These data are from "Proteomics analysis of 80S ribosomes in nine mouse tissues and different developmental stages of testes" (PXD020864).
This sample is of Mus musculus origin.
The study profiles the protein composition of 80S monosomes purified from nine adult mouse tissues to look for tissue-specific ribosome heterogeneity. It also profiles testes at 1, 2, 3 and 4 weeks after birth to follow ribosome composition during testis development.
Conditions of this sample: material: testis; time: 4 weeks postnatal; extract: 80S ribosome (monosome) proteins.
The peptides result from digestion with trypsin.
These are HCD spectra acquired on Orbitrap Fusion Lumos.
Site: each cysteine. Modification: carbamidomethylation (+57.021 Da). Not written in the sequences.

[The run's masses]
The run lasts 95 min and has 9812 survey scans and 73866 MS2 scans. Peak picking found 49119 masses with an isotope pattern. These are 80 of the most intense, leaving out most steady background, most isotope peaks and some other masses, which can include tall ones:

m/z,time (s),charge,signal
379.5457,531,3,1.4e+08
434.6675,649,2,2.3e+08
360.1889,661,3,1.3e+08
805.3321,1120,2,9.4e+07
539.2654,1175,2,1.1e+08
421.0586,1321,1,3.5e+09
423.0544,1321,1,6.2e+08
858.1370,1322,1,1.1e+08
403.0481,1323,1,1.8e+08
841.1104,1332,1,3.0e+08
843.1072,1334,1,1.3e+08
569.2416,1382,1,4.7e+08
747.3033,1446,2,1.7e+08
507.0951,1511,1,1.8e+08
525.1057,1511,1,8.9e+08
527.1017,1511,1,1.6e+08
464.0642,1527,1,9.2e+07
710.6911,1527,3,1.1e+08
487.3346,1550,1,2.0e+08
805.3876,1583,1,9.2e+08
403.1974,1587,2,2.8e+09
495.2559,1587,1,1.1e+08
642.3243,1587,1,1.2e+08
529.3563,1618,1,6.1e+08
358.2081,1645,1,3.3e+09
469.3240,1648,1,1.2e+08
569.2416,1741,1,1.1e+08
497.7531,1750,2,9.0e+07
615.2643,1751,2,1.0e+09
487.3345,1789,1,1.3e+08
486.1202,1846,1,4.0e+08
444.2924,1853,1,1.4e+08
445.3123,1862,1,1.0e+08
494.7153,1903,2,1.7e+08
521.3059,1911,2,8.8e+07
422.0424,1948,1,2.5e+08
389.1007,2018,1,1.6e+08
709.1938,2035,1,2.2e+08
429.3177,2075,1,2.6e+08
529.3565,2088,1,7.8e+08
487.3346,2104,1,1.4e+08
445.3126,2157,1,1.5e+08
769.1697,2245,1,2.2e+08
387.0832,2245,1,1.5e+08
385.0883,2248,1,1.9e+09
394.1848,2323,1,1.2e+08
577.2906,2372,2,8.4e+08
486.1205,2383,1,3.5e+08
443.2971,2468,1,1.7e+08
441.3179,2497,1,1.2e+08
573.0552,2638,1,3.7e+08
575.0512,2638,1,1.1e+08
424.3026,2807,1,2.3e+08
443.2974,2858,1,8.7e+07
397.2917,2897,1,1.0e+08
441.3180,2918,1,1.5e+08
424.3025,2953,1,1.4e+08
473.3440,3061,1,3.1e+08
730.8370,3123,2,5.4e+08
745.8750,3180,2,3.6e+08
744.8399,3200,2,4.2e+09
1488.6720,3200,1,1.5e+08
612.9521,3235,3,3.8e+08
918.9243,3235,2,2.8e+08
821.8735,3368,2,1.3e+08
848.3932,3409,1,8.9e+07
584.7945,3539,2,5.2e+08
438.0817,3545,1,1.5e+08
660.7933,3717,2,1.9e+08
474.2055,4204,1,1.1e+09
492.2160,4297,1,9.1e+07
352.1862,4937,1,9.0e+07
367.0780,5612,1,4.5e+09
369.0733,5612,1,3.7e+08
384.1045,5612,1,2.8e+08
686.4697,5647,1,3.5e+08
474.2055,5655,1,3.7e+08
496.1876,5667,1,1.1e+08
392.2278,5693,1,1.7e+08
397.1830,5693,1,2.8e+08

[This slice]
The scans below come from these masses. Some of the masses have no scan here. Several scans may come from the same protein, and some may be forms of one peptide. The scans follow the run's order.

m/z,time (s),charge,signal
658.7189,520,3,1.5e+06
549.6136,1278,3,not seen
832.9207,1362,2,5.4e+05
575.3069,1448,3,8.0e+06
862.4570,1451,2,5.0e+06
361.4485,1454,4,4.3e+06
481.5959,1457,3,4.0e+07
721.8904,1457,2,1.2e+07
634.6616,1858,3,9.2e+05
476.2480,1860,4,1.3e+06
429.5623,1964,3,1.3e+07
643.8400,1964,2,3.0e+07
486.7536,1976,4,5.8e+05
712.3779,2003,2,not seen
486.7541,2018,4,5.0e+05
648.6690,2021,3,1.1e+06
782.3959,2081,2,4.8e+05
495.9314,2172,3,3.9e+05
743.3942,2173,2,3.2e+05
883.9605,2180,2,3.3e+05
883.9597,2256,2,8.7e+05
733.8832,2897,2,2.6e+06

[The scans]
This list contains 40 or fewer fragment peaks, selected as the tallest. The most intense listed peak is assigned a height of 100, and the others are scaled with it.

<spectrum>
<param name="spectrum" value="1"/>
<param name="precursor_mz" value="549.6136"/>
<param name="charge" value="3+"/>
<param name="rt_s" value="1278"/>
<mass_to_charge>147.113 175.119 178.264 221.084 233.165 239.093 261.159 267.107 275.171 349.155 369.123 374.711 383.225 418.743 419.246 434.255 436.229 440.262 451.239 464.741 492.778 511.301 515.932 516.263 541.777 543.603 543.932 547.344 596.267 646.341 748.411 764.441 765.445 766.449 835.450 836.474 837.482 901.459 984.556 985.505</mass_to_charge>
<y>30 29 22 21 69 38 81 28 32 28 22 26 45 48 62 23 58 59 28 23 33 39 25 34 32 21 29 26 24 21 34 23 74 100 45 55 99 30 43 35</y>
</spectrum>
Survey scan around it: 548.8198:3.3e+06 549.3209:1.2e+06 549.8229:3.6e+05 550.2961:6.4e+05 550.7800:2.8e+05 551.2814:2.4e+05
Fragment assignments:
mz,ion
175.119,y1
374.711,y8++
440.262,y4
511.301,y5
515.932,y17+++
516.263,y17+++ M+1
543.603,parent-H2O+++
543.932,parent-NH3+++
748.411,y8
835.450,y9
Candidate: TPGNQATAASGT(-18.01)PAPPAR, probability 35%

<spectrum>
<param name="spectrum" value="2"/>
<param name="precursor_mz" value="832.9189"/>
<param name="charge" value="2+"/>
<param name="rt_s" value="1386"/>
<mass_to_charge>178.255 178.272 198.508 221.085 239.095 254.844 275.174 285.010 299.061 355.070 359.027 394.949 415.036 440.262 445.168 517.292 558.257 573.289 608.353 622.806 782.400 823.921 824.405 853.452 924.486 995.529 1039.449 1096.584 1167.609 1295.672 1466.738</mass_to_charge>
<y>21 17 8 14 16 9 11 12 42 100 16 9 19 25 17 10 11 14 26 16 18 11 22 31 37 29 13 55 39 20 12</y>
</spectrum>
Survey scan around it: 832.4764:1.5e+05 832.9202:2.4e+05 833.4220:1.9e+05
Fragment assignments:
mz,ion
440.262,y4
608.353,y6
782.400,y17++
823.921,parent-H2O++
824.405,parent-NH3++
853.452,y9
924.486,y10
995.529,y11
1096.584,y12
1167.609,y13
1295.672,y14
1466.738,y16
Candidate: TPGNQATAASGTPAPPAR, probability 99%

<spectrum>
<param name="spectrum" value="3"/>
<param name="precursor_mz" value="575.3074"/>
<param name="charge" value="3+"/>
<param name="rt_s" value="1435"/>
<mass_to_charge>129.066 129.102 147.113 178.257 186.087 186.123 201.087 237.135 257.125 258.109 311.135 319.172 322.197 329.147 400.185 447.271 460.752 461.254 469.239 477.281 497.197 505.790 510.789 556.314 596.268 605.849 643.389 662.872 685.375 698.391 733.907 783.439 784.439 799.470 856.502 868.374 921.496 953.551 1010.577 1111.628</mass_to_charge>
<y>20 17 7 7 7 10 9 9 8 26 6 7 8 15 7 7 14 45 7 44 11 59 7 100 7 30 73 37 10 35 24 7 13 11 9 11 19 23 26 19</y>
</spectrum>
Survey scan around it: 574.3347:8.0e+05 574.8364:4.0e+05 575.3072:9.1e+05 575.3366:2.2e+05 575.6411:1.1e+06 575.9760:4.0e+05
Fragment assignments:
mz,ion
129.066,b2
186.087,int(AN)
186.123,int(KG)
201.087,int(AE)
257.125,int(AAN)
258.109,b3
311.135,b4-H2O
319.172,y3
322.197,y6++
329.147,b4
400.185,b5
447.271,y4
477.281,y10++
497.197,b6-NH3
505.790,y11++
556.314,y12++
596.268,b7-NH3
605.849,y13++
643.389,y6
662.872,y14++
698.391,y15++
733.907,y16++
799.470,y8
856.502,y9
953.551,y10
1010.577,y11
1111.628,y12
Candidate: GAEAANVTGPGGVPVKGSR, probability 99%

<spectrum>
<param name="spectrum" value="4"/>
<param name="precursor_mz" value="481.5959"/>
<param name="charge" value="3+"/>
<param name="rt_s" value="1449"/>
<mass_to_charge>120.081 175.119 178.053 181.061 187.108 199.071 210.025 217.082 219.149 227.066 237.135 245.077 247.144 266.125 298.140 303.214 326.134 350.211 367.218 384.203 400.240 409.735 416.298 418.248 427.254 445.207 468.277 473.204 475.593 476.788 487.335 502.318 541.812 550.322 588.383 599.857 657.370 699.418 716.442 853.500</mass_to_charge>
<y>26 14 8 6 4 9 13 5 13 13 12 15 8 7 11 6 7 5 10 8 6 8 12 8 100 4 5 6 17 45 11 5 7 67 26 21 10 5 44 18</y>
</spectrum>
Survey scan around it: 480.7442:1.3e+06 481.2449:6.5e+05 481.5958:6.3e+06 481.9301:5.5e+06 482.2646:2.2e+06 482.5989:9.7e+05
Fragment assignments:
mz,ion
120.081,immonium F
175.119,y1
217.082,a2
219.149,int(VF-CO)
227.066,b2-H2O
237.135,int(VH)
245.077,b2
247.144,int(VF)
266.125,int(HQ)
303.214,y2
326.134,b3-H2O
350.211,y6-NH3++
367.218,y9+++
384.203,int(FVH)
400.240,y10+++
416.298,y3
418.248,y7-H2O++
427.254,y7++
468.277,y8-NH3++
473.204,b4-H2O
475.593,parent-H2O+++
476.788,y8++
487.335,y4
541.812,y9-NH3++
550.322,y9++
588.383,y5
599.857,y10++
657.370,y11++
699.418,y6-NH3
716.442,y6
853.500,y7
Candidate: EDVFVHQTAIKR, probability 99%

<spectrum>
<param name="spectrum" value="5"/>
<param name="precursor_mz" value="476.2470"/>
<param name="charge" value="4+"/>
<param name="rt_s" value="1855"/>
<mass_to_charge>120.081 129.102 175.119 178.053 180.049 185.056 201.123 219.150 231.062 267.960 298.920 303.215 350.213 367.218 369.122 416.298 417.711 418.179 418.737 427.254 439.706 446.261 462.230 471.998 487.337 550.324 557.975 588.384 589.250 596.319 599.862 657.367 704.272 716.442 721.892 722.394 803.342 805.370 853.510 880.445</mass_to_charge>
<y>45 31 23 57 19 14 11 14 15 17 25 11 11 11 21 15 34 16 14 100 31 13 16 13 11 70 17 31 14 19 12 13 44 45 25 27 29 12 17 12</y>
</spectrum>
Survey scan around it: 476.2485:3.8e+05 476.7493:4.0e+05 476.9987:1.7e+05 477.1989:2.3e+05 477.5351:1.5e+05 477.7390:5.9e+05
Relative to scan 4, this peptide measures about 459.19 Da heavier. Shared peaks include that scan's y5, y6, y7, y7++, y9++, y9+++, y10++ and y11++. Moved by the same mass: scan 4's b2 to 704.272 (b6 here).
Fragment assignments:
mz,ion
120.081,immonium F
175.119,y1
231.062,b2
303.215,y2
350.213,y6-NH3++
367.218,y9+++
416.298,y3
418.737,y7-NH3++
427.254,y7++
471.998,parent-NH3++++
487.337,y4
550.324,y9++
557.975,y14+++
588.384,y5
589.250,b5
596.319,y15+++
599.862,y10++
657.367,y11++
704.272,b6
716.442,y6
721.892,y12++
722.394,y12++ M+1
803.342,b7
853.510,y7
Candidate: N(+0.98)DTKEDVFVHQTAIKR, probability 98%

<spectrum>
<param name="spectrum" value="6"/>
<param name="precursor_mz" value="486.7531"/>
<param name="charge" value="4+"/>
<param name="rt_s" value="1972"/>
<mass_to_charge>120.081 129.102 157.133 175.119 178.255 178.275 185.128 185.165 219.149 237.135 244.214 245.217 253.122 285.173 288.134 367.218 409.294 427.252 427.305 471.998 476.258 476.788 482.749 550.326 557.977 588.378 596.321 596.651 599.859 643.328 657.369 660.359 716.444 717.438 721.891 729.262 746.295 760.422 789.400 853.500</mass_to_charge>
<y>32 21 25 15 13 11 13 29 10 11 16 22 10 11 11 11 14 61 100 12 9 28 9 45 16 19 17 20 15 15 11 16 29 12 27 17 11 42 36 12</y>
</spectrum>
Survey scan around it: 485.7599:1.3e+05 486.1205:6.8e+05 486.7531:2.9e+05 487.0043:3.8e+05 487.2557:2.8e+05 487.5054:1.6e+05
Against scan 5, the neutral mass is about 42.02 Da heavier. The peaks in common include that scan's y7++, y9++, y9+++, y10++, y11++, y12++, y14+++ and y15+++. Shifted by that mass: scan 5's b6 to 746.295.
Fragment assignments:
mz,ion
120.081,immonium F
157.133,int(AI-CO)
175.119,y1
185.128,int(AI)
237.135,int(VH)
285.173,y7+++
367.218,y9+++
427.252,y7++
476.788,y8++
550.326,y9++
557.977,y14+++
588.378,y5
596.321,y15+++
596.651,y15+++ M+1
599.859,y10++
657.369,y11++
716.444,y6
721.891,y12++
729.262,b6-NH3
746.295,b6
853.500,y7
Candidate: (+43.01)-NDTKEDVFVHQTAIKR, probability 75%; else NDTK(+43.01)EDVFVHQTAIKR, probability 5%
The doubt is over which residue is modified.

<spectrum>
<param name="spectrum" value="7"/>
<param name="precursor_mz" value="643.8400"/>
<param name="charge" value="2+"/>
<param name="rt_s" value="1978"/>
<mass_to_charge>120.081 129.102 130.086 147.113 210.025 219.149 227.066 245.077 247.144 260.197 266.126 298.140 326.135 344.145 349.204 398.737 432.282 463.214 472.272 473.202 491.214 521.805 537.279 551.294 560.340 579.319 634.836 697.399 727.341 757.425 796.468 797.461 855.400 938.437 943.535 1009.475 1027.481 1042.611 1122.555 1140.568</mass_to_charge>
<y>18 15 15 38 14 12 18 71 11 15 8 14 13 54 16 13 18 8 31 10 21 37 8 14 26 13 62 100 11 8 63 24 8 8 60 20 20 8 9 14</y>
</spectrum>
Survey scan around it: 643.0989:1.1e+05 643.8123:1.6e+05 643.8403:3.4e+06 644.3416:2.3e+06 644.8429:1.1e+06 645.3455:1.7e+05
Relative to scan 4, the neutral mass is about 156.10 Da lighter. Shared peaks include scan 4's b2. Moved by the same mass: scan 4's y2 to 147.113 (y1 here), y3 to 260.197 (y2 here), y5 to 432.282 (y4 here), y6 to 560.340 (y5 here), y7 to 697.399 (y6 here).
Fragment assignments:
mz,ion
120.081,immonium F
129.102,y1-H2O
130.086,y1-NH3
147.113,y1
219.149,int(VF-CO)
227.066,b2-H2O
245.077,b2
247.144,int(VF)
260.197,y2
266.126,int(HQ)
326.135,b3-H2O
344.145,b3
349.204,y6++
398.737,y7++
432.282,y4
472.272,y8++
473.202,b4-H2O
491.214,b4
521.805,y9++
560.340,y5
579.319,y10++
634.836,parent-H2O++
697.399,y6
727.341,b6
796.468,y7
855.400,b7
938.437,b8-H2O
943.535,y8
1009.475,b9-H2O
1027.481,b9
1042.611,y9
1122.555,b10-H2O
1140.568,b10
Candidate: EDVFVHQTAIK, probability 99%

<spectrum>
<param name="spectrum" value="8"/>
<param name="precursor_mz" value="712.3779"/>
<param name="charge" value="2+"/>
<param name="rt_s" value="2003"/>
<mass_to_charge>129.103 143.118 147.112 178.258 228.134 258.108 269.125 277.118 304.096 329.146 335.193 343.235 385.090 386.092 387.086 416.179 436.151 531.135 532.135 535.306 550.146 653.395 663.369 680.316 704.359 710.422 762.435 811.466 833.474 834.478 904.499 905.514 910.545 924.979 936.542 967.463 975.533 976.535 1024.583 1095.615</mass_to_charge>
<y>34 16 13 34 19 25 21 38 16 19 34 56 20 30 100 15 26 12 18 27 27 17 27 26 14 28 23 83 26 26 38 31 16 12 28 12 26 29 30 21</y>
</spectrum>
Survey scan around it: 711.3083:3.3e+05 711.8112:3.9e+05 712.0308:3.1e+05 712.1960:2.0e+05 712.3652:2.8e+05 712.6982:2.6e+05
Relative to scan 3, this peptide measures about 300.16 Da lighter. Recurring here: scan 3's b3 and b4. Moved by the same mass: that scan's y4 to 147.112 (y1 here), y6 to 343.235 (y3 here), y10 to 653.395 (y7 here), y11 to 710.422 (y8 here), y12 to 811.466 (y9 here).
Fragment assignments:
mz,ion
129.103,y1-H2O
147.112,y1
258.108,b3
269.125,int(GPGG)
329.146,b4
343.235,y3
653.395,y7
710.422,y8
811.466,y9
910.545,y10
1024.583,y11
1095.615,y12
Candidate: GAEAANVTGPGGVPVK, probability 99%
Further peaks fit a co-eluting peptide: TGQEYKPGNPSAAAVQTVSTK [z=3] - y3 335.193, b4 416.179, y5 535.306, y6 663.369, y7 762.435, y8 833.474

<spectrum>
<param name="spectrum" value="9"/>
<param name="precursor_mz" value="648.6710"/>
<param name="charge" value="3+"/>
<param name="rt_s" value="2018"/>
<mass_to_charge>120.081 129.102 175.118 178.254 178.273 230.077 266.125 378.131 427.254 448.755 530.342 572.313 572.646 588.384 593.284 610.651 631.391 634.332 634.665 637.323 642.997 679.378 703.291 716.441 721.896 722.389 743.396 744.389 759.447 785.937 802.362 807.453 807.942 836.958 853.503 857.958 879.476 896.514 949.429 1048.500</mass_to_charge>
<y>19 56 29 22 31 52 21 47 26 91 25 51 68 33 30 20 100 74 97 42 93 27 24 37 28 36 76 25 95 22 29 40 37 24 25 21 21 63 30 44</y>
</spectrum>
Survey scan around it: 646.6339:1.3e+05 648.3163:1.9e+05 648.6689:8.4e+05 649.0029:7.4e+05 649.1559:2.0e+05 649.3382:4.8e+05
Fragment assignments:
mz,ion
120.081,immonium F
175.118,y1
230.077,b2
266.125,int(HQ)
448.755,y7++
530.342,y4
572.313,y14+++
572.646,y14+++ M+1
593.284,b10++
631.391,y5
642.997,parent-NH3+++
703.291,b6
743.396,y12++
759.447,y6
802.362,b7
807.453,y13++
857.958,y14++
879.476,y7-NH3
896.514,y7
949.429,b8
1048.500,b9
Candidate: NDTKEDVFVHQTAIK(+43.01)R, probability 90%

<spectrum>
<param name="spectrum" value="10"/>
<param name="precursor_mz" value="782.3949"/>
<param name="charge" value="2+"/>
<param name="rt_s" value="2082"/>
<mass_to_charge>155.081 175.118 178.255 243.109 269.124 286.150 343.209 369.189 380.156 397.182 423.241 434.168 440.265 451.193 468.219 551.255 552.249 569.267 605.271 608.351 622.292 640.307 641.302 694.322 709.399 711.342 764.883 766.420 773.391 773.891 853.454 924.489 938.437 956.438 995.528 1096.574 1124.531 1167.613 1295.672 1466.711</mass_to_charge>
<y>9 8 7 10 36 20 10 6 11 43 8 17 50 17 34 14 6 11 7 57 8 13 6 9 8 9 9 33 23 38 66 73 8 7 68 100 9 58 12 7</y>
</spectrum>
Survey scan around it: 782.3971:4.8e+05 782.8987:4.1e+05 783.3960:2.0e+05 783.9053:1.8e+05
Compared with scan 2, this peptide measures about 101.05 Da lighter. The peaks in common include that scan's y4, y6, y9, y10, y11, y12, y13 and y14.
Fragment assignments:
mz,ion
155.081,b2
175.118,y1
243.109,int(NQ)
269.124,b3
343.209,y3
369.189,a4
380.156,b4-NH3
397.182,b4
440.265,y4
451.193,b5-NH3
468.219,b5
551.255,b6-H2O
569.267,b6
608.351,y6
622.292,b7-H2O
640.307,b7
694.322,b8-NH3
709.399,y7
711.342,b8
766.420,y8
773.391,parent-H2O++
773.891,parent-NH3++
853.454,y9
924.489,y10
938.437,b11-H2O
956.438,b11
995.528,y11
1096.574,y12
1124.531,b13
1167.613,y13
1295.672,y14
Candidate: PGNQATAASGTPAPPAR, probability 99%

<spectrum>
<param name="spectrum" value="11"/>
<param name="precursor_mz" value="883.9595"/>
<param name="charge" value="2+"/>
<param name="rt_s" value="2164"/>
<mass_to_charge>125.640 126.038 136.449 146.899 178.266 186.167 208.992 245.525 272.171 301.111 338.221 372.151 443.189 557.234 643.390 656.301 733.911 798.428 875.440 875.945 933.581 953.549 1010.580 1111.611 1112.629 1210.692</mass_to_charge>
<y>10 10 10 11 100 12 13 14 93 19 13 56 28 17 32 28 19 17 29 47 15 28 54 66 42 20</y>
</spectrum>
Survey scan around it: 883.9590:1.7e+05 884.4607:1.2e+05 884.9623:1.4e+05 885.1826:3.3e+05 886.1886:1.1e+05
Compared with scan 3, the neutral mass is about 43.00 Da heavier. Shared peaks include scan 3's y6, y10, y11, y12 and y16++. Moved by the same mass: scan 3's b3 to 301.111, b4 to 372.151, b5 to 443.189.
Fragment assignments:
mz,ion
301.111,b3
372.151,b4
443.189,b5
557.234,b6
643.390,y6
656.301,b7
733.911,y16++
798.428,y17++
875.440,parent-NH3++
875.945,parent-NH3++ M+1
953.549,y10
1010.580,y11
1111.611,y12
1210.692,y13
Candidate: (+43.01)-GAEAANVTGPGGVPVKGSR, probability 85%

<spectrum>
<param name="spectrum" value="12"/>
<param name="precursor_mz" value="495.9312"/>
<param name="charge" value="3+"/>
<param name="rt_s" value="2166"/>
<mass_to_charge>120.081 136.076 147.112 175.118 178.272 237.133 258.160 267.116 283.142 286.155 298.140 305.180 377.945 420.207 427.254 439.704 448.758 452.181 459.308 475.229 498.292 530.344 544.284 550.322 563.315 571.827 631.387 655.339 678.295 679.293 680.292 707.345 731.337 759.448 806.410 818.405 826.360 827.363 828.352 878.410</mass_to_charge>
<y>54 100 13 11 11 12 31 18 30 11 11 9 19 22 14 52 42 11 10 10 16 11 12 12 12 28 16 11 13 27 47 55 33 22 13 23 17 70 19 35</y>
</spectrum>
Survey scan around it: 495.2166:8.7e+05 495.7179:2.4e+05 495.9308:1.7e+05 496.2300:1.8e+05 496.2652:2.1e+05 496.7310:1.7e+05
Against scan 4, the neutral mass is about 43.01 Da heavier. Recurring here: that scan's y1. Shifted by that mass, divided by the ion's charge: that scan's y3 to 459.308, y4 to 530.344, y5 to 631.387, y6 to 759.448, y7++ to 448.758.
Fragment assignments:
mz,ion
120.081,immonium F
175.118,y1
448.758,y7++
459.308,y3
498.292,y8++
530.344,y4
563.315,y9-NH3++
571.827,y9++
631.387,y5
759.448,y6
Candidate: EDVFVHQTAIK(+43.01)R, probability 85%

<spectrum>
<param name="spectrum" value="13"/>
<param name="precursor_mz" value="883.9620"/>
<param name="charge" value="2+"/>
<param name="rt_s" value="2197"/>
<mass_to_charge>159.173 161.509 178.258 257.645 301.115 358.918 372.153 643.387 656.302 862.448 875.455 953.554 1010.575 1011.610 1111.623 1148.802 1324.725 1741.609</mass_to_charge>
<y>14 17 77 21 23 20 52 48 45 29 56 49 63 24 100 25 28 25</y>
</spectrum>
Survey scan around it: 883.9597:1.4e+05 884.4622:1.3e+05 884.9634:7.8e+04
Fragment assignments:
mz,ion
301.115,b3
372.153,b4
643.387,y6
656.302,b7
875.455,parent-NH3++
953.554,y10
1010.575,y11
1111.623,y12
1324.725,y14
Candidate: (+43.01)-GAEAANVTGPGGVPVKGSR, probability 35%

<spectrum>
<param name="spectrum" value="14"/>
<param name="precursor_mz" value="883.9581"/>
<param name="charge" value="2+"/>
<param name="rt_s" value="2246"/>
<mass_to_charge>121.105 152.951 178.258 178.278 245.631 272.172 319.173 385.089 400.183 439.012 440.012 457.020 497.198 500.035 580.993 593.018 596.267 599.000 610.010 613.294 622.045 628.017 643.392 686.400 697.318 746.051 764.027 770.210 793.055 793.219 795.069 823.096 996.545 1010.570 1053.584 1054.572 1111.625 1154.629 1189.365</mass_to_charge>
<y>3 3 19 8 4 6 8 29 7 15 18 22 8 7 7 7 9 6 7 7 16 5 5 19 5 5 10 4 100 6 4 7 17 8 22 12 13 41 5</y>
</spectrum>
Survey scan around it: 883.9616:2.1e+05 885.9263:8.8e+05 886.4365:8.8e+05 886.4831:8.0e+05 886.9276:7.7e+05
Fragment assignments:
mz,ion
319.173,y3
400.183,b5
497.198,b6-NH3
596.267,b7-NH3
613.294,b7
686.400,y6
697.318,b8-NH3
1053.584,y11
1154.629,y12
Candidate: GAEAANVTGPGGVPVK(+43.01)GSR, probability 35%

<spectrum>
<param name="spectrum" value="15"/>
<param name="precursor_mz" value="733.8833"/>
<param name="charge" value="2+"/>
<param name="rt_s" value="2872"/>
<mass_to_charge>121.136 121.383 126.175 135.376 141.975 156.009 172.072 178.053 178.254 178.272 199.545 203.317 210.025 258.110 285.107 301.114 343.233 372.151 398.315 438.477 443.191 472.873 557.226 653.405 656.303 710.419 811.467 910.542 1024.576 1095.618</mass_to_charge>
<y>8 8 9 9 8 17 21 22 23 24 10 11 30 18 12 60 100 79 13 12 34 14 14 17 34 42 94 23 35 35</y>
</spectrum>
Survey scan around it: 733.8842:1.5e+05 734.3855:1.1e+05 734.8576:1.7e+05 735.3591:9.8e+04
Compared with scan 8, this peptide measures about 43.01 Da heavier. Shared peaks include that scan's y3, y7, y8, y9, y10, y11 and y12. Moved by the same mass: that scan's b3 to 301.114, b4 to 372.151.
Fragment assignments:
mz,ion
172.072,b2
301.114,b3
343.233,y3
372.151,b4
443.191,b5
557.226,b6
653.405,y7
656.303,b7
710.419,y8
811.467,y9
910.542,y10
1024.576,y11
1095.618,y12
Candidate: (+43.01)-GAEAANVTGPGGVPVK, probability 90%

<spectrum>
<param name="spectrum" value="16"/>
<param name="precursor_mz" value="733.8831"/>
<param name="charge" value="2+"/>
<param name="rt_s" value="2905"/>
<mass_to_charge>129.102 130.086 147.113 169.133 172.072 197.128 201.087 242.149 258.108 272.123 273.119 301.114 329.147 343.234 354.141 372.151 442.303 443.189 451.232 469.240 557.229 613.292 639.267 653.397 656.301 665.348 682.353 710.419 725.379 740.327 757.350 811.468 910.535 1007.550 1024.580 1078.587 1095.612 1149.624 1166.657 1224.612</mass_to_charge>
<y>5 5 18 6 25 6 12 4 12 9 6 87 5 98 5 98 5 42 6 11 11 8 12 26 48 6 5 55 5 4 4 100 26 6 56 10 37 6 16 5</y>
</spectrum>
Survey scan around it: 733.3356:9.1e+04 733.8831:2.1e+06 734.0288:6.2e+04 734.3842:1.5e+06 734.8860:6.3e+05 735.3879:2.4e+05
The same precursor as scan 15. Recurring here: scan 15's b7, y3, y7, y8, y9, y10, y11 and y12.
Fragment assignments:
mz,ion
129.102,y1-H2O
130.086,y1-NH3
147.113,y1
169.133,int(VP-CO)
172.072,b2
197.128,int(VP)
201.087,int(AE)
272.123,int(AEA)
273.119,a3
301.114,b3
343.234,y3
354.141,b4-H2O
372.151,b4
442.303,y4
443.189,b5
557.229,b6
639.267,b7-NH3
653.397,y7
656.301,b7
710.419,y8
740.327,b8-NH3
757.350,b8
811.468,y9
910.535,y10
1007.550,y11-NH3
1024.580,y11
1078.587,y12-NH3
1095.612,y12
1149.624,y13-NH3
1166.657,y13
Candidate: (+43.01)-GAEAANVTGPGGVPVK, probability 85%

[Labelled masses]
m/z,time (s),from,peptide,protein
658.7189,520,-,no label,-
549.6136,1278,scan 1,TPGNQATAASGT(-18.01)PAPPAR (only a guess),"Ybx2, if the peptide is right"
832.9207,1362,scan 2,TPGNQATAASGTPAPPAR,Ybx2
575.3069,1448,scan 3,GAEAANVTGPGGVPVKGSR,a variant or close relative of Ybx2
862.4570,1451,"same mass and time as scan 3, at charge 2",GAEAANVTGPGGVPVKGSR,a variant or close relative of Ybx2
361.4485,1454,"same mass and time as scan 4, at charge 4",EDVFVHQTAIKR,Ybx2
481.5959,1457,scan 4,EDVFVHQTAIKR,Ybx2
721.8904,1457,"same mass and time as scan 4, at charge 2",EDVFVHQTAIKR,Ybx2
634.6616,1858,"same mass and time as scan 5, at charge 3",N(+0.98)DTKEDVFVHQTAIKR,Ybx2
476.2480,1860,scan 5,N(+0.98)DTKEDVFVHQTAIKR,Ybx2
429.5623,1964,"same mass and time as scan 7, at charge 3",EDVFVHQTAIK,Ybx2 (or a close relative)
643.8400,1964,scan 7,EDVFVHQTAIK,Ybx2 (or a close relative)
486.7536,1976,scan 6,(+43.01)-NDTKEDVFVHQTAIKR (uncertain),"Ybx2, if the peptide is right"
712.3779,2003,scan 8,GAEAANVTGPGGVPVK,a variant or close relative of Ybx2
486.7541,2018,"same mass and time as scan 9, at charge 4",NDTKEDVFVHQTAIK(+43.01)R,Ybx2
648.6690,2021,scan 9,NDTKEDVFVHQTAIK(+43.01)R,Ybx2
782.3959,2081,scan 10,PGNQATAASGTPAPPAR,Ybx2
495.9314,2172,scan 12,EDVFVHQTAIK(+43.01)R,Ybx2
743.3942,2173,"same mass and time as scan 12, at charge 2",EDVFVHQTAIK(+43.01)R,Ybx2
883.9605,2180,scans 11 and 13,(+43.01)-GAEAANVTGPGGVPVKGSR,a variant or close relative of Ybx2
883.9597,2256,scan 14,GAEAANVTGPGGVPVK(+43.01)GSR (only a guess),"a variant or close relative of Ybx2, if the peptide is right"
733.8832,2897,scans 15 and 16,(+43.01)-GAEAANVTGPGGVPVK,a variant or close relative of Ybx2

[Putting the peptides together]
- Scans 2, 3, 4, 5, 7, 8, 9, 10, 11, 12, 15 and 16: 7 peptides of Y-box-binding protein 2 (Ybx2, Q9Z2C8) or of its close relatives. Scans 1, 6, 13 and 14 may belong here too.